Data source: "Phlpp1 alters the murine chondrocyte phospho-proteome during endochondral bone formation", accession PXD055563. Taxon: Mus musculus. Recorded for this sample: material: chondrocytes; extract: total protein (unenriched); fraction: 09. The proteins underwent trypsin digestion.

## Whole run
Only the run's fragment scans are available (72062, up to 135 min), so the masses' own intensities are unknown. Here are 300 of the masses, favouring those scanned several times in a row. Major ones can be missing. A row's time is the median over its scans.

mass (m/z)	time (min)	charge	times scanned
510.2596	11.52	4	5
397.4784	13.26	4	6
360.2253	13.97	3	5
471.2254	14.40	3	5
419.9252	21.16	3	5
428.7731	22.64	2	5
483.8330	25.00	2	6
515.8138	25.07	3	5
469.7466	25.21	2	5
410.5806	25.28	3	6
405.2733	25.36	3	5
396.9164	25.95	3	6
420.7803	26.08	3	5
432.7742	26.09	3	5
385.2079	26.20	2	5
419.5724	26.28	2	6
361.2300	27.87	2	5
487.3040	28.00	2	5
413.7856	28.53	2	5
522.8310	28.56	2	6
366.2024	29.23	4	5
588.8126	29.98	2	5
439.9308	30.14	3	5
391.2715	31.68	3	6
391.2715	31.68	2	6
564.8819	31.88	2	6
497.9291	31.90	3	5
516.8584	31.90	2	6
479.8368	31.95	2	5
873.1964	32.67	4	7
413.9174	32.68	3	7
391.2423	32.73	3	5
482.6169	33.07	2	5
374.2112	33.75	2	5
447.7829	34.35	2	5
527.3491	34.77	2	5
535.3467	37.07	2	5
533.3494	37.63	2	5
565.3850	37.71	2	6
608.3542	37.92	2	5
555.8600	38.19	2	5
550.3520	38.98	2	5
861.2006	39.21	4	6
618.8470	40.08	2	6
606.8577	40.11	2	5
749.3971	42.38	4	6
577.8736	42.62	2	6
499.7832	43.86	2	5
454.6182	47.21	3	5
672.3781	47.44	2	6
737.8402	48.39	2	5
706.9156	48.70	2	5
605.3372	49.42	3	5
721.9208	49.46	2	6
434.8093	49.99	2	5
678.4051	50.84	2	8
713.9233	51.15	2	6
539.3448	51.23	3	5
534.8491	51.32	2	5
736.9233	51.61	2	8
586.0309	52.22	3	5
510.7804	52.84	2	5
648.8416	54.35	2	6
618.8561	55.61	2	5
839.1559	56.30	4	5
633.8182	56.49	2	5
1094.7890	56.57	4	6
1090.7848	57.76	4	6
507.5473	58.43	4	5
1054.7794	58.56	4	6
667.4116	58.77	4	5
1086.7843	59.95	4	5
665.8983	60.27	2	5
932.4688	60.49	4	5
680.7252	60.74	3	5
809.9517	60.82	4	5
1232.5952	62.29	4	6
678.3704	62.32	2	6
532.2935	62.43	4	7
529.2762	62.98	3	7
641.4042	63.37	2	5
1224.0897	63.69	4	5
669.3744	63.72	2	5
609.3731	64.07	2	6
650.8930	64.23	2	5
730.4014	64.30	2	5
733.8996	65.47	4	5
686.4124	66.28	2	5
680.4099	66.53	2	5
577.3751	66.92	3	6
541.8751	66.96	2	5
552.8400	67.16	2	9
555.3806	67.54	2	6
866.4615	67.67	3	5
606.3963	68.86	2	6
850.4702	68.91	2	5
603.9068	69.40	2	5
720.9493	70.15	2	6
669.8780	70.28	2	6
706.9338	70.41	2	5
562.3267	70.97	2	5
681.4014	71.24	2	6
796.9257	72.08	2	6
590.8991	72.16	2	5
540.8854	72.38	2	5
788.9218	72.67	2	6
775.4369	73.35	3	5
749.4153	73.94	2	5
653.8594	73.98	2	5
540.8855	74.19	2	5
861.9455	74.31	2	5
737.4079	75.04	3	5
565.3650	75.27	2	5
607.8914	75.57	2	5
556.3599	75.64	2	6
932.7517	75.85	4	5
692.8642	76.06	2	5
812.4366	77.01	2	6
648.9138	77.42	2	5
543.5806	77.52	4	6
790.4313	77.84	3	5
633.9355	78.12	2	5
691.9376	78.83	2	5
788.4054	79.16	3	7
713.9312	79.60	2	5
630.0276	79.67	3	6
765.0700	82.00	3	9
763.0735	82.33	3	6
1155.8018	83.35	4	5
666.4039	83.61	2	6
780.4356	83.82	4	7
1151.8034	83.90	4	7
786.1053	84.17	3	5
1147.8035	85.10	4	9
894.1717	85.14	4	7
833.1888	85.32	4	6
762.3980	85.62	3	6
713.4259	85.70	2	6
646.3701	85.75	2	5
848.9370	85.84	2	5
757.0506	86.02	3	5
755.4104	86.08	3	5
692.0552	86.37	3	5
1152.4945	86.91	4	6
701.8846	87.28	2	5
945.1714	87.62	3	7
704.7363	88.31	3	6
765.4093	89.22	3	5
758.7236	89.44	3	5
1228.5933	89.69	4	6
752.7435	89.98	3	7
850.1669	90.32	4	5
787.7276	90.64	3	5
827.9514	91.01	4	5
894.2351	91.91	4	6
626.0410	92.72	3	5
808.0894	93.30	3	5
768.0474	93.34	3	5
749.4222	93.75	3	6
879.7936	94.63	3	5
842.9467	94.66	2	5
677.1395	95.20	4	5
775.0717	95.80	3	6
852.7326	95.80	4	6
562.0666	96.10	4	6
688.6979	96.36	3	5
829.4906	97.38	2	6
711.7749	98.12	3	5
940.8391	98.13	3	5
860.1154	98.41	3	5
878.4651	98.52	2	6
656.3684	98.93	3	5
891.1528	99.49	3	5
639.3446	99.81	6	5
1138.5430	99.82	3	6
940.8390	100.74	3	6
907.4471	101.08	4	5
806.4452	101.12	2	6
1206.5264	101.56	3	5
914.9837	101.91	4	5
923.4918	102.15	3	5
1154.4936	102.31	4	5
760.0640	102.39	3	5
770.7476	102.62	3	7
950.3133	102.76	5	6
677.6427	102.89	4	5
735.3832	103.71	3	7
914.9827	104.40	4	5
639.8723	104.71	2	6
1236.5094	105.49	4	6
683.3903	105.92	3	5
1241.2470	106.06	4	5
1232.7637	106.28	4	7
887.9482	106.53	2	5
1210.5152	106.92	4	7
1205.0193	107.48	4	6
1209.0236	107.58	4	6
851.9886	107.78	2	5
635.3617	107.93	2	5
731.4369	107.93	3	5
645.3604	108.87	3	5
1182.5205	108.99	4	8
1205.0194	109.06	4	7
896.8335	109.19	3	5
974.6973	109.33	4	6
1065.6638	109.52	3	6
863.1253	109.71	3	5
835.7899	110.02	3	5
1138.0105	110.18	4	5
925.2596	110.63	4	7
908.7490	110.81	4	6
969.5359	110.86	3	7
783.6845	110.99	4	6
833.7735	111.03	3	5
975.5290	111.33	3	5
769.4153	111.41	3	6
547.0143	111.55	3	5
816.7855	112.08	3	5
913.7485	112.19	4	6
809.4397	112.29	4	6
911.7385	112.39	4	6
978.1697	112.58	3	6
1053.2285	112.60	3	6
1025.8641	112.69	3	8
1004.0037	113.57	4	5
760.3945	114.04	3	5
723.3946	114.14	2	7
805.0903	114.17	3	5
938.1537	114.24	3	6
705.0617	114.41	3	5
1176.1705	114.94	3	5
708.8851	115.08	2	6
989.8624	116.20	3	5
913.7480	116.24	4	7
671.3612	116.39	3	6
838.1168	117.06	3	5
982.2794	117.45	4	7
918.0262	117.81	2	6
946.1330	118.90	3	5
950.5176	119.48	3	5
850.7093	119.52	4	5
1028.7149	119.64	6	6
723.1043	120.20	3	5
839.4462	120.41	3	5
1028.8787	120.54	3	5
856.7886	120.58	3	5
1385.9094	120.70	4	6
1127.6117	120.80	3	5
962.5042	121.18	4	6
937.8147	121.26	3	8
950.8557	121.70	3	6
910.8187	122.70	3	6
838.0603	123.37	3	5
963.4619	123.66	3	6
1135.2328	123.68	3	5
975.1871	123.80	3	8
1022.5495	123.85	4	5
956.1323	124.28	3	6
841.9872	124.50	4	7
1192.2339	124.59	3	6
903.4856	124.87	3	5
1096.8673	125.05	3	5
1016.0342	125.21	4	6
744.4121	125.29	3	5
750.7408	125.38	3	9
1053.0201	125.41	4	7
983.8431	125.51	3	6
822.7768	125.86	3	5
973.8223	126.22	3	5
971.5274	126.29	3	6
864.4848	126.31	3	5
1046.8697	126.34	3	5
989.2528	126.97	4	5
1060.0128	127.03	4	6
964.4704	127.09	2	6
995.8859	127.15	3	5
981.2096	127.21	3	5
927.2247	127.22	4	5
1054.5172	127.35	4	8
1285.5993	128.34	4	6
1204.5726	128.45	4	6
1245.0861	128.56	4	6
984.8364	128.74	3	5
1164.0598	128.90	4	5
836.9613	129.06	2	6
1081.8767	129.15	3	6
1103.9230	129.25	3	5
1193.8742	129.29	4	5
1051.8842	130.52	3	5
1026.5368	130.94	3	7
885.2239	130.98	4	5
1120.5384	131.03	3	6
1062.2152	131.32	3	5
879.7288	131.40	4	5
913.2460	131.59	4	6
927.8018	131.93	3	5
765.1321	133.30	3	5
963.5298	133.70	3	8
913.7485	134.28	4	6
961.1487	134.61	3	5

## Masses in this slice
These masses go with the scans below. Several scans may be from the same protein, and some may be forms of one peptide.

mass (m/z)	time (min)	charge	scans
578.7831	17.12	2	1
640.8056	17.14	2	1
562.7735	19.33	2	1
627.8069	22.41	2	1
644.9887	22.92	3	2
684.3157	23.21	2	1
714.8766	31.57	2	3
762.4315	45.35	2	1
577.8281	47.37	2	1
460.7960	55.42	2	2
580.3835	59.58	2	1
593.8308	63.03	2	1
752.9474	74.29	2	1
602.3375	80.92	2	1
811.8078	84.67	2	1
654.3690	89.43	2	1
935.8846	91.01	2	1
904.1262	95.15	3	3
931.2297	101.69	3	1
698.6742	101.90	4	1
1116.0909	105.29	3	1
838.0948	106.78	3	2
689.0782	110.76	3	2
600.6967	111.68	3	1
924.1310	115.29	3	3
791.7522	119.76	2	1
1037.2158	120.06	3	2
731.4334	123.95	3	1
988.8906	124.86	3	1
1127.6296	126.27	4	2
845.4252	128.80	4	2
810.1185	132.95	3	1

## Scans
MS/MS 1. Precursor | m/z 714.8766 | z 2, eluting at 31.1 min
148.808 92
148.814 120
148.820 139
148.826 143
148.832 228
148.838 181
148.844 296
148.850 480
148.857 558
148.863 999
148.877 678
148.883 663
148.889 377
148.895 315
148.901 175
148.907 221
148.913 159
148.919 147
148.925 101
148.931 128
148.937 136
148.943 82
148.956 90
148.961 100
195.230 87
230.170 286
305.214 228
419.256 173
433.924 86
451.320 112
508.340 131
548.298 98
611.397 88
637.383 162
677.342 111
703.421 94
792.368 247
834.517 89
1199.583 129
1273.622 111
Candidate sequences:
  [+304.2071]-NEEDEGK[+304.2071]	highly likely, 90%
Fragment assignments:
148.808 92 ?
148.814 120 ?
148.820 139 ?
148.826 143 ?
148.832 228 ?
148.838 181 ?
148.844 296 ?
148.850 480 ?
148.857 558 ?
148.863 999 ?
148.877 678 ?
148.883 663 ?
148.889 377 ?
148.895 315 ?
148.901 175 ?
148.907 221 ?
148.913 159 ?
148.919 147 ?
148.925 101 ?
148.931 128 ?
148.937 136 ?
148.943 82 ?
148.956 90 ?
148.961 100 ?
195.230 87 ?
230.170 286 ?
305.214 228 tag ion
419.256 173 b1
433.924 86 ?
451.320 112 y1
508.340 131 y2
548.298 98 b2
611.397 88 ?
637.383 162 y3
677.342 111 b3
703.421 94 ?
792.368 247 b4
834.517 89 ?
1199.583 129 ?
1273.622 111 ?

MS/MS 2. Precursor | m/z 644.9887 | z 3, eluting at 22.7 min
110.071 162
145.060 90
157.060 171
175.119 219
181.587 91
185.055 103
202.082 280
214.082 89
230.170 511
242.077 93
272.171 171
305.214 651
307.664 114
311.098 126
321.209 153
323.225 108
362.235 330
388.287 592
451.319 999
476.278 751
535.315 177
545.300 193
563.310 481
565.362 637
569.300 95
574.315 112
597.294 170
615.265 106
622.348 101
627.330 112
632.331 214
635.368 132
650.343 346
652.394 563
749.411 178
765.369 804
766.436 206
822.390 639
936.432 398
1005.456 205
Candidate sequences:
  [+304.2071]-GNSSN[+0.9840]GNSGSNSNK[+304.2071]	almost certain, 99%
Fragment assignments:
110.071 162 ?
145.060 90 internal SG
157.060 171 ?
175.119 219 ?
181.587 91 ?
185.055 103 ?
202.082 280 internal NS
214.082 89 ?
230.170 511 ?
242.077 93 ?
272.171 171 ?
305.214 651 tag ion
307.664 114 ?
311.098 126 ?
321.209 153 ?
323.225 108 ?
362.235 330 b1
388.287 592 ?
451.319 999 y1
476.278 751 b2
535.315 177 a3
545.300 193 b3-H2O
563.310 481 b3
565.362 637 y2
569.300 95 ?
574.315 112 ?
597.294 170 ?
615.265 106 ?
622.348 101 a4
627.330 112 ?
632.331 214 b4-H2O
635.368 132 y3-NH3
650.343 346 b4
652.394 563 y3
749.411 178 y4-NH3
765.369 804 b5
766.436 206 y4
822.390 639 b6
936.432 398 b7
1005.456 205 b8-H2O

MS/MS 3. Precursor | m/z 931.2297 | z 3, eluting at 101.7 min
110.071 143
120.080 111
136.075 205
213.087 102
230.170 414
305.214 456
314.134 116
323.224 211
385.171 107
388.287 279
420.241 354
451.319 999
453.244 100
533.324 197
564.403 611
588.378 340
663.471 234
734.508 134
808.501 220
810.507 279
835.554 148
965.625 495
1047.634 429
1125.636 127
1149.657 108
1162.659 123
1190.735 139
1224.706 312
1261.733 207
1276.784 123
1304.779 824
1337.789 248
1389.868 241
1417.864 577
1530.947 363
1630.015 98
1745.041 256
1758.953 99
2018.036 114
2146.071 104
Candidate sequences:
  [+304.2071]-DIK[+304.2071]PQNLLVDPDTAVLK[+304.2071]	almost certain, 99%
Fragment assignments:
110.071 143 ?
120.080 111 ?
136.075 205 ?
213.087 102 internal DP
230.170 414 ?
305.214 456 tag ion
314.134 116 internal PDT
323.224 211 ?
385.171 107 internal PDTA
388.287 279 ?
420.241 354 b1
451.319 999 y1
453.244 100 internal PQNL
533.324 197 b2
564.403 611 y2
588.378 340 ?
663.471 234 y3
734.508 134 y4
808.501 220 ?
810.507 279 ?
835.554 148 y5
965.625 495 b3
1047.634 429 y7
1125.636 127 ?
1149.657 108 ?
1162.659 123 y8
1190.735 139 b5
1224.706 312 ?
1261.733 207 y9
1276.784 123 a6
1304.779 824 b6
1337.789 248 ?
1389.868 241 a7
1417.864 577 b7
1530.947 363 b8
1630.015 98 b9
1745.041 256 b10
1758.953 99 ?
2018.036 114 ?
2146.071 104 ?

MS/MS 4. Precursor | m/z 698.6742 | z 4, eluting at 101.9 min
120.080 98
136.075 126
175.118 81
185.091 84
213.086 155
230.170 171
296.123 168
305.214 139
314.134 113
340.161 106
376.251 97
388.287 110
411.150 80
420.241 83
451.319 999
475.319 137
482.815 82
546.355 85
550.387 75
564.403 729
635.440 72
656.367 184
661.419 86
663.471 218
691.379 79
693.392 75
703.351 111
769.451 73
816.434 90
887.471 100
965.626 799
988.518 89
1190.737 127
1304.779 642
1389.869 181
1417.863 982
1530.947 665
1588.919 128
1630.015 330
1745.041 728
Same neutral mass as scan 3, at another charge and at about the same time. Shared peaks include that scan's b6, b7, b8, b9, b10, y1, y2 and y3.
Candidate sequences:
  [+304.2071]-DIK[+304.2071]PQNLLVDPDTAVLK[+304.2071]	almost certain, 99%
Fragment assignments:
120.080 98 ?
136.075 126 ?
175.118 81 ?
185.091 84 internal DP-CO
213.086 155 internal DP
230.170 171 ?
296.123 168 internal PDT-H2O
305.214 139 tag ion
314.134 113 internal PDT
340.161 106 internal PQN
376.251 97 ?
388.287 110 ?
411.150 80 ?
420.241 83 b1
451.319 999 y1
475.319 137 ?
482.815 82 ?
546.355 85 ?
550.387 75 ?
564.403 729 y2
635.440 72 ?
656.367 184 ?
661.419 86 ?
663.471 218 y3
691.379 79 ?
693.392 75 ?
703.351 111 ?
769.451 73 ?
816.434 90 ?
887.471 100 ?
965.626 799 b3
988.518 89 ?
1190.737 127 b5
1304.779 642 b6
1389.869 181 a7
1417.863 982 b7
1530.947 665 b8
1588.919 128 ?
1630.015 330 b9
1745.041 728 b10

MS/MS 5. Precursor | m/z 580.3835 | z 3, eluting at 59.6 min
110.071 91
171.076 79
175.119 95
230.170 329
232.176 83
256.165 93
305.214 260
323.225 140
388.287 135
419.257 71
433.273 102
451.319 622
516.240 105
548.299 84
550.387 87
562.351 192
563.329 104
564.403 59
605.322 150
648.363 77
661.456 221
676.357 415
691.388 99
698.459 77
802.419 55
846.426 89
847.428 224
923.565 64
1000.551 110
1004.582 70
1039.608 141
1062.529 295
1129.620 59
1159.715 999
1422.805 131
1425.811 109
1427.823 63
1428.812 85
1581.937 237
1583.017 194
Candidate sequences:
  [+304.2071]-NLNK[+304.2071]PIK[+304.2071]	more likely than not, 80%
  [+304.2071]-NINK[+304.2071]PLK[+304.2071]	less likely, 10%
Leucine and isoleucine cannot be told apart here.
Fragment assignments, taking the likeliest candidate:
110.071 91 ?
171.076 79 ?
175.119 95 ?
230.170 329 ?
232.176 83 ?
256.165 93 ?
305.214 260 tag ion
323.225 140 ?
388.287 135 ?
419.257 71 b1
433.273 102 ?
451.319 622 y1
516.240 105 ?
548.299 84 ?
550.387 87 ?
562.351 192 ?
563.329 104 ?
564.403 59 y2
605.322 150 ?
648.363 77 ?
661.456 221 y3
676.357 415 ?
691.388 99 ?
698.459 77 ?
802.419 55 ?
846.426 89 ?
847.428 224 ?
923.565 64 ?
1000.551 110 ?
1004.582 70 ?
1039.608 141 ?
1062.529 295 ?
1129.620 59 ?
1159.715 999 ?
1422.805 131 ?
1425.811 109 ?
1427.823 63 ?
1428.812 85 ?
1581.937 237 ?
1583.017 194 ?

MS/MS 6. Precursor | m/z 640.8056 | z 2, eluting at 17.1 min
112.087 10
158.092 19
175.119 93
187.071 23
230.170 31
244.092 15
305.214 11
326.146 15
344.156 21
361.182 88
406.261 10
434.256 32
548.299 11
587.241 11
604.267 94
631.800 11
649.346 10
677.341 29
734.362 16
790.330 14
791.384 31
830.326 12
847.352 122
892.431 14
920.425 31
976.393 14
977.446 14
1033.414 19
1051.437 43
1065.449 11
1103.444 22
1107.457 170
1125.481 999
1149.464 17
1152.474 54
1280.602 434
Candidate sequences:
  [+304.2071]-EGGEGGEGER	almost certain, 99%
Fragment assignments:
112.087 10 imm R-NH3
158.092 19 y1-NH3
175.119 93 y1
187.071 23 ?
230.170 31 ?
244.092 15 internal GGE
305.214 11 tag ion
326.146 15 ?
344.156 21 y3-NH3
361.182 88 y3
406.261 10 a1
434.256 32 b1
548.299 11 b3
587.241 11 y6-NH3
604.267 94 y6
631.800 11 precursor-H2O 2+
649.346 10 a4
677.341 29 b4
734.362 16 b5
790.330 14 y8
791.384 31 b6
830.326 12 y9-NH3
847.352 122 y9
892.431 14 a7
920.425 31 b7
976.393 14 ?
977.446 14 b8
1033.414 19 ?
1051.437 43 ?
1065.449 11 ?
1103.444 22 ?
1107.457 170 ?
1125.481 999 ?
1149.464 17 ?
1152.474 54 ?
1280.602 434 precursor

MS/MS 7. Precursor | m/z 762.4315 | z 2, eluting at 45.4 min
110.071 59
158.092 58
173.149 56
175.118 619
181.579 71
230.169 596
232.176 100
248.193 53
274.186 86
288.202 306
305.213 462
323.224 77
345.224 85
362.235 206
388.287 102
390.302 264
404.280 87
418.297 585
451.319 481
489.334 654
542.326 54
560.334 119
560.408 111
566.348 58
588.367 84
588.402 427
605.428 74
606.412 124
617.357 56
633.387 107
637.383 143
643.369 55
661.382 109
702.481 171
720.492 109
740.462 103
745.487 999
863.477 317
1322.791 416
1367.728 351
Candidate sequences:
  [+304.2071]-GPTTPEADK[+304.2071]	almost certain, 99%
Fragment assignments:
110.071 59 ?
158.092 58 ?
173.149 56 ?
175.118 619 ?
181.579 71 ?
230.169 596 ?
232.176 100 ?
248.193 53 ?
274.186 86 ?
288.202 306 ?
305.213 462 tag ion
323.224 77 ?
345.224 85 ?
362.235 206 b1
388.287 102 ?
390.302 264 ?
404.280 87 ?
418.297 585 ?
451.319 481 y1
489.334 654 ?
542.326 54 b3-H2O
560.334 119 b3
560.408 111 ?
566.348 58 y2
588.367 84 ?
588.402 427 ?
605.428 74 ?
606.412 124 ?
617.357 56 ?
633.387 107 a4
637.383 143 y3
643.369 55 b4-H2O
661.382 109 b4
702.481 171 ?
720.492 109 ?
740.462 103 ?
745.487 999 ?
863.477 317 y5
1322.791 416 ?
1367.728 351 ?

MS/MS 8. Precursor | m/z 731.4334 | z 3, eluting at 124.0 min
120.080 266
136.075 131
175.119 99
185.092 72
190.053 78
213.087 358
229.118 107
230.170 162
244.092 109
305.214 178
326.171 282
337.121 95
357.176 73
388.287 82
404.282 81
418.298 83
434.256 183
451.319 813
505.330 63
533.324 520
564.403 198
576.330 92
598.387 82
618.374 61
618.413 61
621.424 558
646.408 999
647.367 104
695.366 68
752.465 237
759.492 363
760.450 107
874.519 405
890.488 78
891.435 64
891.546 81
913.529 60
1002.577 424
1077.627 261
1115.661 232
Candidate sequences:
  [+304.2071]-EVIIDQLPDLMGLK[+304.2071]	almost certain, 99%
Fragment assignments:
120.080 266 ?
136.075 131 ?
175.119 99 ?
185.092 72 internal PD-CO
190.053 78 ?
213.087 358 internal PD
229.118 107 internal ID
230.170 162 ?
244.092 109 internal DQ
305.214 178 tag ion
326.171 282 internal LPD
337.121 95 ?
357.176 73 internal IDQ
388.287 82 ?
404.282 81 ?
418.298 83 ?
434.256 183 b1
451.319 813 y1
505.330 63 a2
533.324 520 b2
564.403 198 y2
576.330 92 ?
598.387 82 ?
618.374 61 ?
618.413 61 a3
621.424 558 y3
646.408 999 b3
647.367 104 ?
695.366 68 ?
752.465 237 y4
759.492 363 b4
760.450 107 ?
874.519 405 b5
890.488 78 ?
891.435 64 ?
891.546 81 ?
913.529 60 ?
1002.577 424 b6
1077.627 261 y7
1115.661 232 b7

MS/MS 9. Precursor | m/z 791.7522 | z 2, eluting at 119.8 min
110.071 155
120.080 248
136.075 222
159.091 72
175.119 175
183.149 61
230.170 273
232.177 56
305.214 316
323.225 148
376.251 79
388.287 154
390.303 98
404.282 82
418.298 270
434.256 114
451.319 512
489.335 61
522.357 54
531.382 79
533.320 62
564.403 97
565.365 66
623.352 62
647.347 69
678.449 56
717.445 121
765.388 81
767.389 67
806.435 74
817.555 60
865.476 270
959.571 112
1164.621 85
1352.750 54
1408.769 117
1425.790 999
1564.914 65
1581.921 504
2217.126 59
Candidate sequences: unknown

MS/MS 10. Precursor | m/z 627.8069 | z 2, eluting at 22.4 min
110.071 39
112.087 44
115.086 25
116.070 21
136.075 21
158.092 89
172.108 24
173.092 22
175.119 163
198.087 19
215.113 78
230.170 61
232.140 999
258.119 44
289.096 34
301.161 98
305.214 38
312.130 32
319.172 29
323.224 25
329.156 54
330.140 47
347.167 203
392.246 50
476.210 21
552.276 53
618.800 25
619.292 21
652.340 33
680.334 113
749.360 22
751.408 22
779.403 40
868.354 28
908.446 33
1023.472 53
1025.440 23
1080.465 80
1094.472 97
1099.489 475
Candidate sequences:
  [+304.2071]-SC[+57.0215]QVEN[+0.9840]GR	almost certain, 99%
Fragment assignments:
110.071 39 ?
112.087 44 imm R-NH3
115.086 25 ?
116.070 21 ?
136.075 21 ?
158.092 89 y1-NH3
172.108 24 ?
173.092 22 ?
175.119 163 y1
198.087 19 ?
215.113 78 y2-NH3
230.170 61 ?
232.140 999 y2
258.119 44 ?
289.096 34 internal C[+57.0215]Q
301.161 98 ?
305.214 38 tag ion
312.130 32 ?
319.172 29 ?
323.224 25 ?
329.156 54 y3-H2O
330.140 47 y3-NH3
347.167 203 y3
392.246 50 b1
476.210 21 y4
552.276 53 b2
618.800 25 precursor-H2O 2+
619.292 21 precursor-NH3 2+
652.340 33 a3
680.334 113 b3
749.360 22 ?
751.408 22 a4
779.403 40 b4
868.354 28 ?
908.446 33 b5
1023.472 53 b6
1025.440 23 ?
1080.465 80 ?
1094.472 97 ?
1099.489 475 ?

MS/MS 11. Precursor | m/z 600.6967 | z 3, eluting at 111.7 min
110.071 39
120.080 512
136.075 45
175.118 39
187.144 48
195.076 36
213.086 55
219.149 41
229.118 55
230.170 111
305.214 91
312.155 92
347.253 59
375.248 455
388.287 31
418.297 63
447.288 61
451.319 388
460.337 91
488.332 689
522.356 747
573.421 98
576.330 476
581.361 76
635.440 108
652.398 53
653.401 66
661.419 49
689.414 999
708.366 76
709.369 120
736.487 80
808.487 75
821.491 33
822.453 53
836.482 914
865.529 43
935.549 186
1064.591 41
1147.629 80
Candidate sequences:
  [+304.2071]-AAELFVETIAK[+304.2071]	almost certain, 99%
Fragment assignments:
110.071 39 ?
120.080 512 imm F
136.075 45 ?
175.118 39 ?
187.144 48 ?
195.076 36 ?
213.086 55 ?
219.149 41 ?
229.118 55 internal VE
230.170 111 ?
305.214 91 tag ion
312.155 92 ?
347.253 59 ?
375.248 455 ?
388.287 31 ?
418.297 63 ?
447.288 61 b2
451.319 388 y1
460.337 91 ?
488.332 689 ?
522.356 747 y2
573.421 98 ?
576.330 476 b3
581.361 76 ?
635.440 108 y3
652.398 53 ?
653.401 66 ?
661.419 49 a4
689.414 999 b4
708.366 76 ?
709.369 120 ?
736.487 80 y4
808.487 75 a5
821.491 33 ?
822.453 53 ?
836.482 914 b5
865.529 43 y5
935.549 186 b6
1064.591 41 b7
1147.629 80 b8-H2O

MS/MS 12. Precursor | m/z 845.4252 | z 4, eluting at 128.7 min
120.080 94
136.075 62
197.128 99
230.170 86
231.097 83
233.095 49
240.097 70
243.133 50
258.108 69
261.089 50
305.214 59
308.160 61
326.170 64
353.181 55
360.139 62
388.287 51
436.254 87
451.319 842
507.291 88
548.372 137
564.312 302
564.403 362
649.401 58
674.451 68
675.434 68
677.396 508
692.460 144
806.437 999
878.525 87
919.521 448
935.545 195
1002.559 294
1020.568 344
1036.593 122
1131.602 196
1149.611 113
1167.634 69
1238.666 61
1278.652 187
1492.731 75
Candidate sequences:
  [+304.2071]-MAGIEITEEMTMEQLEAMTGGEQLK[+304.2071]	almost certain, 99%
Fragment assignments:
120.080 94 ?
136.075 62 ?
197.128 99 ?
230.170 86 ?
231.097 83 internal TE
233.095 49 internal MT
240.097 70 internal EQ-H2O
243.133 50 internal IE
258.108 69 internal EQ
261.089 50 internal EM
305.214 59 tag ion
308.160 61 ?
326.170 64 ?
353.181 55 ?
360.139 62 internal TEE
388.287 51 ?
436.254 87 b1
451.319 842 y1
507.291 88 b2
548.372 137 ?
564.312 302 b3
564.403 362 y2
649.401 58 a4
674.451 68 y3-H2O
675.434 68 y3-NH3
677.396 508 b4
692.460 144 y3
806.437 999 b5
878.525 87 y5
919.521 448 b6
935.545 195 y6
1002.559 294 b7-H2O
1020.568 344 b7
1036.593 122 y7
1131.602 196 b8-H2O
1149.611 113 b8
1167.634 69 y8
1238.666 61 y9
1278.652 187 b9
1492.731 75 b11-H2O

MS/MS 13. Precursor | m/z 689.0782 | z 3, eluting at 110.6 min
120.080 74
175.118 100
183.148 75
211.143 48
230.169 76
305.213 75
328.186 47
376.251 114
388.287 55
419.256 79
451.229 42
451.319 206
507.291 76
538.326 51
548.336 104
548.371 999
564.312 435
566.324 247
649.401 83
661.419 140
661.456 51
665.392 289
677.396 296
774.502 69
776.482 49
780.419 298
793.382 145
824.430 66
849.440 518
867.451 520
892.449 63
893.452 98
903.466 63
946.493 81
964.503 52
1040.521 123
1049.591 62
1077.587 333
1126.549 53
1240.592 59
Candidate sequences:
  [+304.2071]-NFVDSPIIVDIPK[+304.2071]	almost certain, 99%
Fragment assignments:
120.080 74 imm F
175.118 100 ?
183.148 75 internal PI-CO
211.143 48 internal PI
230.169 76 ?
305.213 75 tag ion
328.186 47 internal IVD
376.251 114 ?
388.287 55 ?
419.256 79 b1
451.229 42 ?
451.319 206 y1
507.291 76 ?
538.326 51 a2
548.336 104 ?
548.371 999 y2
564.312 435 ?
566.324 247 b2
649.401 83 ?
661.419 140 ?
661.456 51 y3
665.392 289 b3
677.396 296 ?
774.502 69 ?
776.482 49 y4
780.419 298 b4
793.382 145 ?
824.430 66 ?
849.440 518 b5-H2O
867.451 520 b5
892.449 63 ?
893.452 98 ?
903.466 63 ?
946.493 81 b6-H2O
964.503 52 b6
1040.521 123 ?
1049.591 62 a7
1077.587 333 b7
1126.549 53 ?
1240.592 59 ?
Another precursor seems to contribute: [+304.2071]-AATIIATSEGSLWGLDR, charge 3, m/z 689.05; its peaks: 175.118 y1, 548.336 b3, 661.419 b4, 774.502 b5, 903.466 y8

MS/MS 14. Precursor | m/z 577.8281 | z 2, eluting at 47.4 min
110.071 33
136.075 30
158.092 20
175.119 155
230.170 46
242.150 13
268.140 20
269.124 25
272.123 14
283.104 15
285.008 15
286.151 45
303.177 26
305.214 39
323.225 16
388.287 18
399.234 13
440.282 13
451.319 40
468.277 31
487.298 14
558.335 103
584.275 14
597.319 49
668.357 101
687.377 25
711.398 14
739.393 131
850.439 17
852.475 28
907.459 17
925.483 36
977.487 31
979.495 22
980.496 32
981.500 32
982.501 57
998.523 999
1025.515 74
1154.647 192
Candidate sequences:
  [+304.2071]-YEAAIQR	almost certain, 99%
Fragment assignments:
110.071 33 ?
136.075 30 imm Y
158.092 20 y1-NH3
175.119 155 y1
230.170 46 ?
242.150 13 ?
268.140 20 ?
269.124 25 ?
272.123 14 internal EAA
283.104 15 ?
285.008 15 ?
286.151 45 y2-NH3
303.177 26 y2
305.214 39 tag ion
323.225 16 ?
388.287 18 ?
399.234 13 y3-NH3
440.282 13 a1
451.319 40 ?
468.277 31 b1
487.298 14 y4
558.335 103 y5
584.275 14 ?
597.319 49 b2
668.357 101 b3
687.377 25 y6
711.398 14 a4
739.393 131 b4
850.439 17 ?
852.475 28 b5
907.459 17 ?
925.483 36 ?
977.487 31 ?
979.495 22 ?
980.496 32 ?
981.500 32 ?
982.501 57 ?
998.523 999 ?
1025.515 74 ?
1154.647 192 precursor

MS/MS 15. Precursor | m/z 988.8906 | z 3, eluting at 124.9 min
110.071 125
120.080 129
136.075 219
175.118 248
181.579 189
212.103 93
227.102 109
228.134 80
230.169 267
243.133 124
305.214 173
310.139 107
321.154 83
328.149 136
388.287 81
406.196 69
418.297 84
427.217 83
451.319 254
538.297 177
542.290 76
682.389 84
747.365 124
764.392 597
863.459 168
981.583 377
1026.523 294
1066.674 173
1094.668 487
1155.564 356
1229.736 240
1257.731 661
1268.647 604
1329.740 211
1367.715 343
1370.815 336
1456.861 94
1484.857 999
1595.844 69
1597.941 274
Candidate sequences:
  [+304.2071]-K[+304.2071]DELYLNLVLEYVPETVYR	almost certain, 99%
Fragment assignments:
110.071 125 ?
120.080 129 ?
136.075 219 imm Y
175.118 248 y1
181.579 189 ?
212.103 93 ?
227.102 109 internal PE
228.134 80 internal LN
230.169 267 ?
243.133 124 internal EL
305.214 173 tag ion
310.139 107 internal PET-H2O
321.154 83 y2-NH3
328.149 136 internal PET
388.287 81 ?
406.196 69 internal ELY
418.297 84 ?
427.217 83 internal VPET
451.319 254 ?
538.297 177 y4
542.290 76 ?
682.389 84 ?
747.365 124 y6-NH3
764.392 597 y6
863.459 168 y7
981.583 377 b3
1026.523 294 y8
1066.674 173 a4
1094.668 487 b4
1155.564 356 y9
1229.736 240 a5
1257.731 661 b5
1268.647 604 y10
1329.740 211 ?
1367.715 343 y11
1370.815 336 b6
1456.861 94 a7
1484.857 999 b7
1595.844 69 ?
1597.941 274 b8

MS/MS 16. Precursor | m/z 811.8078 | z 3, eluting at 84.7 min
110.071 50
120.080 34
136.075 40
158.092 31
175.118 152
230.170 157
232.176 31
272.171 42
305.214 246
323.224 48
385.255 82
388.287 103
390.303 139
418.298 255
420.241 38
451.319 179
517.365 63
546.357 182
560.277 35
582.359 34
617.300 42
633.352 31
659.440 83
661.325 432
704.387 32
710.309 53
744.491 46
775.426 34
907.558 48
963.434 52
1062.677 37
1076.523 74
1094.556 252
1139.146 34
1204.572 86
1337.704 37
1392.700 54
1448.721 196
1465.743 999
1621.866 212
Candidate sequences:
  [+304.2071]-LVLNYK[+304.2071]PPSNAQDLPR	almost certain, 99%
Fragment assignments:
110.071 50 ?
120.080 34 ?
136.075 40 imm Y
158.092 31 y1-NH3
175.118 152 y1
230.170 157 ?
232.176 31 ?
272.171 42 y2
305.214 246 tag ion
323.224 48 ?
385.255 82 y3
388.287 103 ?
390.303 139 a1
418.298 255 b1
420.241 38 ?
451.319 179 ?
517.365 63 b2
546.357 182 ?
560.277 35 ?
582.359 34 ?
617.300 42 ?
633.352 31 ?
659.440 83 ?
661.325 432 ?
704.387 32 ?
710.309 53 ?
744.491 46 b4
775.426 34 ?
907.558 48 b5
963.434 52 ?
1062.677 37 ?
1076.523 74 ?
1094.556 252 y10
1139.146 34 ?
1204.572 86 ?
1337.704 37 ?
1392.700 54 ?
1448.721 196 ?
1465.743 999 ?
1621.866 212 ?

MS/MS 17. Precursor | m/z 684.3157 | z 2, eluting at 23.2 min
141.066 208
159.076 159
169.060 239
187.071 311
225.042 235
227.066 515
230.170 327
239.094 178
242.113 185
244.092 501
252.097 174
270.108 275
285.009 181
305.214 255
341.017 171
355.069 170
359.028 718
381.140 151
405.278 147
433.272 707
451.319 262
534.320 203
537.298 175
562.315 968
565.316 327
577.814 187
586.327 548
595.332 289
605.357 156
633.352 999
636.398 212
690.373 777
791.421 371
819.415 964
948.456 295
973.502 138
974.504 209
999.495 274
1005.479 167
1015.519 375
Candidate sequences:
  [+304.2071]-QEAGEEGTEN	almost certain, 99%
Fragment assignments:
141.066 208 internal GT-H2O
159.076 159 internal GT
169.060 239 internal GE-H2O
187.071 311 internal GE
225.042 235 ?
227.066 515 ?
230.170 327 ?
239.094 178 ?
242.113 185 ?
244.092 501 y2-H2O
252.097 174 ?
270.108 275 ?
285.009 181 ?
305.214 255 tag ion
341.017 171 ?
355.069 170 ?
359.028 718 ?
381.140 151 ?
405.278 147 a1
433.272 707 b1
451.319 262 ?
534.320 203 a2
537.298 175 ?
562.315 968 b2
565.316 327 ?
577.814 187 ?
586.327 548 ?
595.332 289 ?
605.357 156 a3
633.352 999 b3
636.398 212 ?
690.373 777 b4
791.421 371 a5
819.415 964 b5
948.456 295 b6
973.502 138 ?
974.504 209 ?
999.495 274 ?
1005.479 167 b7
1015.519 375 ?

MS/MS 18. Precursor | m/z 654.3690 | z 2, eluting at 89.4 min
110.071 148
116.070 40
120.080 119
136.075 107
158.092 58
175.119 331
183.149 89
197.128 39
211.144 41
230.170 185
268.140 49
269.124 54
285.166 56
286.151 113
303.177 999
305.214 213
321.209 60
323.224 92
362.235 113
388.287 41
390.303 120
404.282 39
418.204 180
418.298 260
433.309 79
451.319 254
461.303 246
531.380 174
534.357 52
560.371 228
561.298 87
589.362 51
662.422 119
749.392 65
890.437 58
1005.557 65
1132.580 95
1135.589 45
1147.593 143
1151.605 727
Candidate sequences:
  [+304.2071]-LLMLDDQR	almost certain, 99%
Fragment assignments:
110.071 148 ?
116.070 40 ?
120.080 119 ?
136.075 107 ?
158.092 58 y1-NH3
175.119 331 y1
183.149 89 ?
197.128 39 ?
211.144 41 ?
230.170 185 ?
268.140 49 ?
269.124 54 ?
285.166 56 y2-H2O
286.151 113 y2-NH3
303.177 999 y2
305.214 213 tag ion
321.209 60 ?
323.224 92 ?
362.235 113 ?
388.287 41 ?
390.303 120 a1
404.282 39 ?
418.204 180 y3
418.298 260 b1
433.309 79 ?
451.319 254 ?
461.303 246 ?
531.380 174 b2
534.357 52 ?
560.371 228 ?
561.298 87 ?
589.362 51 ?
662.422 119 b3
749.392 65 ?
890.437 58 y7
1005.557 65 b6
1132.580 95 ?
1135.589 45 ?
1147.593 143 ?
1151.605 727 ?

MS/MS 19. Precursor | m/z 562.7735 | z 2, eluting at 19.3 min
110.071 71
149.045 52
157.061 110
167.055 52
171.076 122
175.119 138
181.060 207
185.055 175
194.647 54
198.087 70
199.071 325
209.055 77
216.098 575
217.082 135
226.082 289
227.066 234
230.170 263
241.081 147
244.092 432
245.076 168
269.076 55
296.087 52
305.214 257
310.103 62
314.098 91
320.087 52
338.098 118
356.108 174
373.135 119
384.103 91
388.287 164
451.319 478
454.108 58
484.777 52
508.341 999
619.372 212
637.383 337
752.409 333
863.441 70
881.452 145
Compared with scan 1, the neutral mass is about 304.21 Da lighter. Shared peaks include scan 1's y1, y2 and y3. Shifted by that mass: scan 1's b2 to 244.092, b3 to 373.135.
Candidate sequences:
  NEEDEGK[+304.2071]	almost certain, 99%
Fragment assignments:
110.071 71 ?
149.045 52 ?
157.061 110 ?
167.055 52 ?
171.076 122 ?
175.119 138 ?
181.060 207 ?
185.055 175 ?
194.647 54 ?
198.087 70 ?
199.071 325 ?
209.055 77 ?
216.098 575 a2
217.082 135 internal ED-CO
226.082 289 b2-H2O
227.066 234 b2-NH3
230.170 263 ?
241.081 147 ?
244.092 432 b2
245.076 168 internal ED
269.076 55 ?
296.087 52 ?
305.214 257 tag ion
310.103 62 ?
314.098 91 ?
320.087 52 ?
338.098 118 ?
356.108 174 b3-NH3
373.135 119 b3
384.103 91 ?
388.287 164 ?
451.319 478 y1
454.108 58 ?
484.777 52 ?
508.341 999 y2
619.372 212 y3-H2O
637.383 337 y3
752.409 333 y4
863.441 70 y5-H2O
881.452 145 y5

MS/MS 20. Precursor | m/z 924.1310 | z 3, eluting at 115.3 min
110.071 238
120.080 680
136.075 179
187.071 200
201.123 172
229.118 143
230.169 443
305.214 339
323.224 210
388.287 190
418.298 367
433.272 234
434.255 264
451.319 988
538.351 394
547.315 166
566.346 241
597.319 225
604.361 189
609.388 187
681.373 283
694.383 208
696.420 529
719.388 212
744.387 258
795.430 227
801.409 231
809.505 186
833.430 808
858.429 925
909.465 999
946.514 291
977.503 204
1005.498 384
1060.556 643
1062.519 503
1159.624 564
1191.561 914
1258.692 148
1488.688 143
Candidate sequences:
  [+304.2071]-EYFGGFGEVESIELPMDN[+0.9840]K[+304.2071]	almost certain, 99%
Fragment assignments:
110.071 238 ?
120.080 680 imm F
136.075 179 imm Y
187.071 200 internal GE
201.123 172 internal SI
229.118 143 internal EV
230.169 443 ?
305.214 339 tag ion
323.224 210 ?
388.287 190 ?
418.298 367 ?
433.272 234 ?
434.255 264 b1
451.319 988 y1
538.351 394 ?
547.315 166 ?
566.346 241 y2
597.319 225 b2
604.361 189 ?
609.388 187 ?
681.373 283 y3
694.383 208 ?
696.420 529 ?
719.388 212 ?
744.387 258 b3
795.430 227 ?
801.409 231 b4
809.505 186 ?
833.430 808 ?
858.429 925 b5
909.465 999 y5
946.514 291 ?
977.503 204 a6
1005.498 384 b6
1060.556 643 ?
1062.519 503 b7
1159.624 564 ?
1191.561 914 b8
1258.692 148 ?
1488.688 143 b11-H2O

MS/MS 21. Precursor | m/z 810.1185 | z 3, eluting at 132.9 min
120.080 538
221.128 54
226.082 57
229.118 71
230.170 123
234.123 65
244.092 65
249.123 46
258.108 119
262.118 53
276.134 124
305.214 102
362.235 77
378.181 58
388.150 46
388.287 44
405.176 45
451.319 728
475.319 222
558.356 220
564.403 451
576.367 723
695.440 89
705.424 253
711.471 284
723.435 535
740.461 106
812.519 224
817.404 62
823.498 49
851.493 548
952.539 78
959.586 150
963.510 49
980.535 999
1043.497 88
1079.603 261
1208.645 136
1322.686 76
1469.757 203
Candidate sequences:
  [+304.2071]-GLTFQEVENFFTFLK[+304.2071]	almost certain, 99%
Fragment assignments:
120.080 538 imm F
221.128 54 internal TF-CO
226.082 57 internal EN-H2O
229.118 71 internal EV
230.170 123 ?
234.123 65 internal NF-CO
244.092 65 internal EN
249.123 46 internal TF
258.108 119 internal QE
262.118 53 internal NF
276.134 124 internal FQ
305.214 102 tag ion
362.235 77 b1
378.181 58 ?
388.150 46 ?
388.287 44 ?
405.176 45 internal FQE
451.319 728 y1
475.319 222 b2
558.356 220 b3-H2O
564.403 451 y2
576.367 723 b3
695.440 89 a4
705.424 253 b4-H2O
711.471 284 y3
723.435 535 b4
740.461 106 ?
812.519 224 y4
817.404 62 ?
823.498 49 a5
851.493 548 b5
952.539 78 a6
959.586 150 y5
963.510 49 b6-NH3
980.535 999 b6
1043.497 88 ?
1079.603 261 b7
1208.645 136 b8
1322.686 76 b9
1469.757 203 b10

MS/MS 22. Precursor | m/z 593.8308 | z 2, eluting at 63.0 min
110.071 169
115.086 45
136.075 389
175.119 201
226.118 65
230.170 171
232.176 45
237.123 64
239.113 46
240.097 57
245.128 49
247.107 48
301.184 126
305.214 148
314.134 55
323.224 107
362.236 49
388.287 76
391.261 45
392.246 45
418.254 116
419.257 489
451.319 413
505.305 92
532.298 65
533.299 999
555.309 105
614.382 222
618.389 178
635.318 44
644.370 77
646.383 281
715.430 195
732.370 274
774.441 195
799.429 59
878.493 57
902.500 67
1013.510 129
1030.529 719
Candidate sequences:
  [+304.2071]-SYPFVNR	highly likely, 90%
Fragment assignments:
110.071 169 ?
115.086 45 ?
136.075 389 imm Y
175.119 201 y1
226.118 65 ?
230.170 171 ?
232.176 45 ?
237.123 64 ?
239.113 46 ?
240.097 57 ?
245.128 49 ?
247.107 48 ?
301.184 126 ?
305.214 148 tag ion
314.134 55 ?
323.224 107 ?
362.236 49 ?
388.287 76 ?
391.261 45 ?
392.246 45 b1
418.254 116 ?
419.257 489 ?
451.319 413 ?
505.305 92 ?
532.298 65 ?
533.299 999 ?
555.309 105 b2
614.382 222 ?
618.389 178 ?
635.318 44 ?
644.370 77 ?
646.383 281 ?
715.430 195 ?
732.370 274 ?
774.441 195 ?
799.429 59 b4
878.493 57 ?
902.500 67 ?
1013.510 129 ?
1030.529 719 ?

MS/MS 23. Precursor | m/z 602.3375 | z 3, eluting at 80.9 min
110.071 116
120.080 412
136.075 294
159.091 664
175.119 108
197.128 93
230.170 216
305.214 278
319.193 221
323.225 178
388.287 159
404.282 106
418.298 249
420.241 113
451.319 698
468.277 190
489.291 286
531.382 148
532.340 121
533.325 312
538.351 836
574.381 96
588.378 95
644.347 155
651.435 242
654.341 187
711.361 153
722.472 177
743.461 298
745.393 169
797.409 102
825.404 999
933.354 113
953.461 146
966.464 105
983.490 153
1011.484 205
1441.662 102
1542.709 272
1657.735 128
Candidate sequences:
  [+304.2071]-YGEGNWAAISK[+304.2071] via the M+1 peak	almost certain, 99%
Fragment assignments:
110.071 116 ?
120.080 412 ?
136.075 294 imm Y
159.091 664 imm W
175.119 108 ?
197.128 93 ?
230.170 216 ?
305.214 278 tag ion
319.193 221 ?
323.225 178 ?
388.287 159 ?
404.282 106 ?
418.298 249 ?
420.241 113 ?
451.319 698 y1
468.277 190 b1
489.291 286 ?
531.382 148 ?
532.340 121 ?
533.325 312 ?
538.351 836 y2
574.381 96 ?
588.378 95 ?
644.347 155 ?
651.435 242 y3
654.341 187 b3
711.361 153 b4
722.472 177 y4
743.461 298 ?
745.393 169 ?
797.409 102 a5
825.404 999 b5
933.354 113 ?
953.461 146 ?
966.464 105 ?
983.490 153 a6
1011.484 205 b6
1441.662 102 ?
1542.709 272 ?
1657.735 128 ?

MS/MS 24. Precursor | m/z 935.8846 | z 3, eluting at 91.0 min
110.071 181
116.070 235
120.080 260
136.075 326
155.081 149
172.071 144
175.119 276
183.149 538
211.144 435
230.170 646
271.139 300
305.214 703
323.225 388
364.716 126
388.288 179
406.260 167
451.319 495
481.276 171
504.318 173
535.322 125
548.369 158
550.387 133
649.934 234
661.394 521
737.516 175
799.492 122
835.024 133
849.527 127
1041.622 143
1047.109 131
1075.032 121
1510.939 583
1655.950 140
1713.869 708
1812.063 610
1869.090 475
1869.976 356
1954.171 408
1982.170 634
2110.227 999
Candidate sequences:
  [+304.2071]-K[+304.2071]EK[+304.2071]PDSVDGLQPLVNGVP via the M+1 peak	almost certain, 98%
Fragment assignments:
110.071 181 ?
116.070 235 y1
120.080 260 ?
136.075 326 ?
155.081 149 ?
172.071 144 ?
175.119 276 ?
183.149 538 ?
211.144 435 ?
230.170 646 ?
271.139 300 internal VNG
305.214 703 tag ion
323.225 388 ?
364.716 126 ?
388.288 179 ?
406.260 167 ?
451.319 495 ?
481.276 171 internal PLVNG
504.318 173 ?
535.322 125 ?
548.369 158 ?
550.387 133 ?
649.934 234 b3 2+
661.394 521 ?
737.516 175 b1
799.492 122 b6 2+
835.024 133 ?
849.527 127 b2-NH3
1041.622 143 ?
1047.109 131 b11-NH3 2+
1075.032 121 ?
1510.939 583 b5
1655.950 140 ?
1713.869 708 ?
1812.063 610 b8
1869.090 475 b9
1869.976 356 ?
1954.171 408 a10
1982.170 634 b10
2110.227 999 b11

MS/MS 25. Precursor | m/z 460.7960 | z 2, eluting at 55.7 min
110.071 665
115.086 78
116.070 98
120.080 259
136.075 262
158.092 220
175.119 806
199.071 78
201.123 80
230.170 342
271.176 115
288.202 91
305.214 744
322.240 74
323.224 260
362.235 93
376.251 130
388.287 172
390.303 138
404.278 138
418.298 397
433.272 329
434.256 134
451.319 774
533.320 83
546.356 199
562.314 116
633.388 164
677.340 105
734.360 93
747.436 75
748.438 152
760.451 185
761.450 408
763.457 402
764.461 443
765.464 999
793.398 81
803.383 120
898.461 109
Candidate sequences: unassigned

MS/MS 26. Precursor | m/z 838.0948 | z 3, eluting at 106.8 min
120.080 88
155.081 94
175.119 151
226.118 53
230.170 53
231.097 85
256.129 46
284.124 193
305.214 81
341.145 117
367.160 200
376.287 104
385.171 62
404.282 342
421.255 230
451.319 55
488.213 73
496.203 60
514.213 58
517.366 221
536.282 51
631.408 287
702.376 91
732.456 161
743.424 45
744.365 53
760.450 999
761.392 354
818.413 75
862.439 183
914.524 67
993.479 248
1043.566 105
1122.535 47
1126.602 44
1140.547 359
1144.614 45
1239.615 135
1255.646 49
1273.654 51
Candidate sequences:
  [+304.2071]-VINEPGETEVFMTPQDFVR	almost certain, 99%
Fragment assignments:
120.080 88 imm F
155.081 94 internal PG
175.119 151 y1
226.118 53 internal PQ
230.170 53 ?
231.097 85 internal ET
256.129 46 ?
284.124 193 internal EPG
305.214 81 tag ion
341.145 117 internal NEP
367.160 200 ?
376.287 104 a1
385.171 62 internal PGET
404.282 342 b1
421.255 230 y3
451.319 55 ?
488.213 73 internal PQDF
496.203 60 ?
514.213 58 internal PGETE
517.366 221 b2
536.282 51 y4
631.408 287 b3
702.376 91 ?
732.456 161 a4
743.424 45 b4-NH3
744.365 53 y6-NH3
760.450 999 b4
761.392 354 y6
818.413 75 ?
862.439 183 y7
914.524 67 b6
993.479 248 y8
1043.566 105 b7
1122.535 47 y9-H2O
1126.602 44 b8-H2O
1140.547 359 y9
1144.614 45 b8
1239.615 135 y10
1255.646 49 b9-H2O
1273.654 51 b9

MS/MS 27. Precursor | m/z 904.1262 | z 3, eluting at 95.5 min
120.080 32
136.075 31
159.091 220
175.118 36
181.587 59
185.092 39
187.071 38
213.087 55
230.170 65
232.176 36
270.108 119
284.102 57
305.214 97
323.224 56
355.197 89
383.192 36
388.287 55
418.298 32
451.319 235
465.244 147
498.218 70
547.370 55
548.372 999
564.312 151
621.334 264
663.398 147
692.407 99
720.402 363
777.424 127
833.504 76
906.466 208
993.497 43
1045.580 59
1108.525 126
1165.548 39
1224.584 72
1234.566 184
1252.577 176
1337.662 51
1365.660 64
Candidate sequences:
  [+304.2071]-C[+57.0215]VGVGESDGSIWNPDGIDPK[+304.2071]	almost certain, 99%
Fragment assignments:
120.080 32 ?
136.075 31 ?
159.091 220 imm W
175.118 36 ?
181.587 59 ?
185.092 39 internal PD-CO
187.071 38 internal GE
213.087 55 internal PD
230.170 65 ?
232.176 36 ?
270.108 119 internal PDG
284.102 57 ?
305.214 97 tag ion
323.224 56 ?
355.197 89 ?
383.192 36 internal PDGI
388.287 55 ?
418.298 32 ?
451.319 235 y1
465.244 147 b1
498.218 70 internal PDGID
547.370 55 ?
548.372 999 y2
564.312 151 b2
621.334 264 b3
663.398 147 y3
692.407 99 a4
720.402 363 b4
777.424 127 b5
833.504 76 y5
906.466 208 b6
993.497 43 b7
1045.580 59 y7
1108.525 126 b8
1165.548 39 b9
1224.584 72 a10
1234.566 184 b10-H2O
1252.577 176 b10
1337.662 51 a11
1365.660 64 b11

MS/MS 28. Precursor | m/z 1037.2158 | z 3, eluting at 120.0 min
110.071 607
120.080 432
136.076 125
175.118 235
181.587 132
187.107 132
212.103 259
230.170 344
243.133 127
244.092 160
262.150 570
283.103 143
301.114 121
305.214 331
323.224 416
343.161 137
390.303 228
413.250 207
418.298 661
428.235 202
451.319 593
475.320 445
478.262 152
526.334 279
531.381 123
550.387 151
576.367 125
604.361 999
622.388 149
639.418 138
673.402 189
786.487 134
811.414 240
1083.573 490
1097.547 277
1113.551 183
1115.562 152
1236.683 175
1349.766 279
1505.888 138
Candidate sequences: unassigned

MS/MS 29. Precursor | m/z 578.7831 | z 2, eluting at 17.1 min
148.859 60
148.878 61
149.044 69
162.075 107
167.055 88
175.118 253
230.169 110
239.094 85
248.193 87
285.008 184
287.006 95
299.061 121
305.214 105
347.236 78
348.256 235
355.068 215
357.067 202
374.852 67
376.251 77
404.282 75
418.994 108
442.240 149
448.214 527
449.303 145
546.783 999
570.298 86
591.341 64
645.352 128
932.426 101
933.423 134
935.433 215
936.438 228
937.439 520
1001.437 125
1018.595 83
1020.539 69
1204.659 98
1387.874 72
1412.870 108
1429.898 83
Candidate sequences:
  [+304.2071]-AAM[+15.9949]DGSER	about even, 55%
  other	about even, 45%
Fragment assignments:
148.859 60 ?
148.878 61 ?
149.044 69 ?
162.075 107 ?
167.055 88 ?
175.118 253 y1
230.169 110 ?
239.094 85 ?
248.193 87 ?
285.008 184 ?
287.006 95 ?
299.061 121 ?
305.214 105 tag ion
347.236 78 ?
348.256 235 a1
355.068 215 ?
357.067 202 ?
374.852 67 ?
376.251 77 b1
404.282 75 ?
418.994 108 ?
442.240 149 ?
448.214 527 y4
449.303 145 ?
546.783 999 precursor-CH4SO 2+
570.298 86 ?
591.341 64 ?
645.352 128 b4-CH4SO
932.426 101 ?
933.423 134 ?
935.433 215 ?
936.438 228 ?
937.439 520 ?
1001.437 125 ?
1018.595 83 ?
1020.539 69 ?
1204.659 98 ?
1387.874 72 ?
1412.870 108 ?
1429.898 83 ?

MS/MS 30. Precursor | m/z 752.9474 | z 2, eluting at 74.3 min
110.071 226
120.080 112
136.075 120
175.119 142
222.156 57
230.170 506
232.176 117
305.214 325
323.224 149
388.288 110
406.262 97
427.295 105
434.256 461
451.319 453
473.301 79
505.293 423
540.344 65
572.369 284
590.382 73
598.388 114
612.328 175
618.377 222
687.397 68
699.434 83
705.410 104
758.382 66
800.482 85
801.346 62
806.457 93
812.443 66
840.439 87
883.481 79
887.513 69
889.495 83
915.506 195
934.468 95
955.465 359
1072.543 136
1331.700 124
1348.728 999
Candidate sequences:
  [+304.2071]-EALSTTFK[+304.2071]	almost certain, 99%
Fragment assignments:
110.071 226 ?
120.080 112 imm F
136.075 120 ?
175.119 142 ?
222.156 57 ?
230.170 506 ?
232.176 117 ?
305.214 325 tag ion
323.224 149 ?
388.288 110 ?
406.262 97 a1
427.295 105 ?
434.256 461 b1
451.319 453 y1
473.301 79 ?
505.293 423 b2
540.344 65 ?
572.369 284 ?
590.382 73 a3
598.388 114 y2
612.328 175 ?
618.377 222 b3
687.397 68 b4-H2O
699.434 83 y3
705.410 104 b4
758.382 66 ?
800.482 85 y4
801.346 62 ?
806.457 93 b5
812.443 66 ?
840.439 87 ?
883.481 79 ?
887.513 69 y5
889.495 83 b6-H2O
915.506 195 ?
934.468 95 ?
955.465 359 ?
1072.543 136 ?
1331.700 124 ?
1348.728 999 ?

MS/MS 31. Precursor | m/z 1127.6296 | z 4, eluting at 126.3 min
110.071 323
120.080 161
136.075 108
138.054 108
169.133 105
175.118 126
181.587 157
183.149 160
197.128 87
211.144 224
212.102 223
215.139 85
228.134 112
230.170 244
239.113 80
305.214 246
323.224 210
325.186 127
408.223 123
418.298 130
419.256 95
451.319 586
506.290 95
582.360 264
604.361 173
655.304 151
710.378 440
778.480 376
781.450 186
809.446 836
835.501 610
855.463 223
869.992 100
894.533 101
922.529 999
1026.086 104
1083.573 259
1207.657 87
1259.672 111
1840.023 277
Candidate sequences:
  [+304.2071]-NSFGVIPSTPLAIHTPLMPNQSIDVSLPLNTLGPVMK[+304.2071]	highly likely, 90%
Fragment assignments:
110.071 323 imm H
120.080 161 imm F
136.075 108 ?
138.054 108 ?
169.133 105 internal PV-CO
175.118 126 ?
181.587 157 ?
183.149 160 internal IP-CO
197.128 87 internal PV
211.144 224 internal IP
212.102 223 internal PN
215.139 85 internal TL
228.134 112 internal LN
230.170 244 ?
239.113 80 internal HT
305.214 246 tag ion
323.224 210 ?
325.186 127 internal PLN
408.223 123 ?
418.298 130 ?
419.256 95 b1
451.319 586 y1
506.290 95 b2
582.360 264 y2
604.361 173 ?
655.304 151 internal PNQSID
710.378 440 b4
778.480 376 y4
781.450 186 a5
809.446 836 b5
835.501 610 y5
855.463 223 ?
869.992 100 b14 2+
894.533 101 a6
922.529 999 b6
1026.086 104 ?
1083.573 259 ?
1207.657 87 b9
1259.672 111 ?
1840.023 277 b15

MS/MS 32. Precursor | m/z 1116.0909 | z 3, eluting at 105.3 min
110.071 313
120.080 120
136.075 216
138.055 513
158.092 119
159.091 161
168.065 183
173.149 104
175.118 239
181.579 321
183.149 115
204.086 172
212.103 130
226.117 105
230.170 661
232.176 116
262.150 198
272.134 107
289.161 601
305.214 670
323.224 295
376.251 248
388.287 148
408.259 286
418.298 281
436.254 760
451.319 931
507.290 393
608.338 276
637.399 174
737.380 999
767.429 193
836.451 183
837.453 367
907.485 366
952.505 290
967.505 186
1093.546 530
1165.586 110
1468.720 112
Candidate sequences: unknown

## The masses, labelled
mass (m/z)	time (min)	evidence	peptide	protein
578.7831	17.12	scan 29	[+304.2071]-AAM[+15.9949]DGSER (uncertain)	Lrp6, if the peptide is right
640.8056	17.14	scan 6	[+304.2071]-EGGEGGEGER	Terf2
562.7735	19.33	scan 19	NEEDEGK[+304.2071]	a variant or close relative of Hnrnpd
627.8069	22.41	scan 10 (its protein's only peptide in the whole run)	[+304.2071]-SC[+57.0215]QVEN[+0.9840]GR	Mbnl1 (or a close relative) (rests on one peptide)
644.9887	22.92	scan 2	[+304.2071]-GNSSN[+0.9840]GNSGSNSNK[+304.2071]	Thoc2
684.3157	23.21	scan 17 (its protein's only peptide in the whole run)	[+304.2071]-QEAGEEGTEN	Hmgn3 (rests on one peptide)
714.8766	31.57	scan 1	[+304.2071]-NEEDEGK[+304.2071]	a variant or close relative of Hnrnpd
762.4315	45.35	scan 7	[+304.2071]-GPTTPEADK[+304.2071]	Glud1
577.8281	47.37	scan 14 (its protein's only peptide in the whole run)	[+304.2071]-YEAAIQR	Map7d1 (rests on one peptide)
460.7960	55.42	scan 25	unknown	-
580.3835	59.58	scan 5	[+304.2071]-NLNK[+304.2071]PIK[+304.2071] (I or L uncertain)	Otud4 (or a close relative)
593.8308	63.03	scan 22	[+304.2071]-SYPFVNR	Terf2
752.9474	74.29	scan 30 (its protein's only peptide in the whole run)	[+304.2071]-EALSTTFK[+304.2071]	Rprd2 (rests on one peptide)
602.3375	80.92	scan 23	[+304.2071]-YGEGNWAAISK[+304.2071] via the M+1 peak	Terf2
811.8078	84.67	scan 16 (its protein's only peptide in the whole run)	[+304.2071]-LVLNYK[+304.2071]PPSNAQDLPR	Usp25 (rests on one peptide)
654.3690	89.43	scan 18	[+304.2071]-LLMLDDQR	Gba1
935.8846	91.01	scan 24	[+304.2071]-K[+304.2071]EK[+304.2071]PDSVDGLQPLVNGVP via the M+1 peak	Fmr1
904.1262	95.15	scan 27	[+304.2071]-C[+57.0215]VGVGESDGSIWNPDGIDPK[+304.2071]	Glud1
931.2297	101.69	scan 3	[+304.2071]-DIK[+304.2071]PQNLLVDPDTAVLK[+304.2071]	Gsk3a
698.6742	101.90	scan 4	[+304.2071]-DIK[+304.2071]PQNLLVDPDTAVLK[+304.2071]	Gsk3a
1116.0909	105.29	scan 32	unknown	-
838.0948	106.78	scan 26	[+304.2071]-VINEPGETEVFMTPQDFVR	Micu1
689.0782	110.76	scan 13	[+304.2071]-NFVDSPIIVDIPK[+304.2071]	Gba1
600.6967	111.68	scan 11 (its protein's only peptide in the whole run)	[+304.2071]-AAELFVETIAK[+304.2071]	Pole4 (rests on one peptide)
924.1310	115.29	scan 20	[+304.2071]-EYFGGFGEVESIELPMDN[+0.9840]K[+304.2071]	Hnrnpd
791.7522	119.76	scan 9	unknown	-
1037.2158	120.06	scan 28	unknown	-
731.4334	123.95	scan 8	[+304.2071]-EVIIDQLPDLMGLK[+304.2071]	Lrp6
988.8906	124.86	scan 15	[+304.2071]-K[+304.2071]DELYLNLVLEYVPETVYR	Gsk3a
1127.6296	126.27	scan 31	[+304.2071]-NSFGVIPSTPLAIHTPLMPNQSIDVSLPLNTLGPVMK[+304.2071]	Ap2b1
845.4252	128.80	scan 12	[+304.2071]-MAGIEITEEMTMEQLEAMTGGEQLK[+304.2071]	Thoc2
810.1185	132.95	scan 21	[+304.2071]-GLTFQEVENFFTFLK[+304.2071]	Micu1

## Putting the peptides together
- Scans 1, 19 and 20: 2 peptides of Heterogeneous nuclear ribonucleoprotein D0 (Hnrnpd, Q60668) or of its close relatives.
- Scans 2 and 12: 2 peptides of THO complex subunit 2 (Thoc2, B1AZI6). These scans cover residues 686-710 and 1251-1264 of its 1594 residues.
- Scans 3, 4 and 15: 2 peptides of Glycogen synthase kinase-3 alpha (Gsk3a, Q2NL51). These scans cover residues 186-204 and 244-260 of its 490 residues.
- Scans 6, 22 and 23: 3 peptides of Telomeric repeat-binding factor 2 (Terf2, O35144). These scans cover residues 32-41 and 506-523 of its 541 residues.
- Scans 7 and 27: 2 peptides of Glutamate dehydrogenase 1, mitochondrial (Glud1, P26443). These scans cover residues 327-346 and 407-415 of its 558 residues.
- Scans 13 and 18: 2 peptides of Lysosomal acid glucosylceramidase (Gba1, P17439). These scans cover residues 296-303 and 414-426 of its 515 residues.
- Scans 21 and 26: 2 peptides of Calcium uptake protein 1, mitochondrial (Micu1, Q8VCX5). These scans cover residues 138-156 and 360-374 of its 477 residues.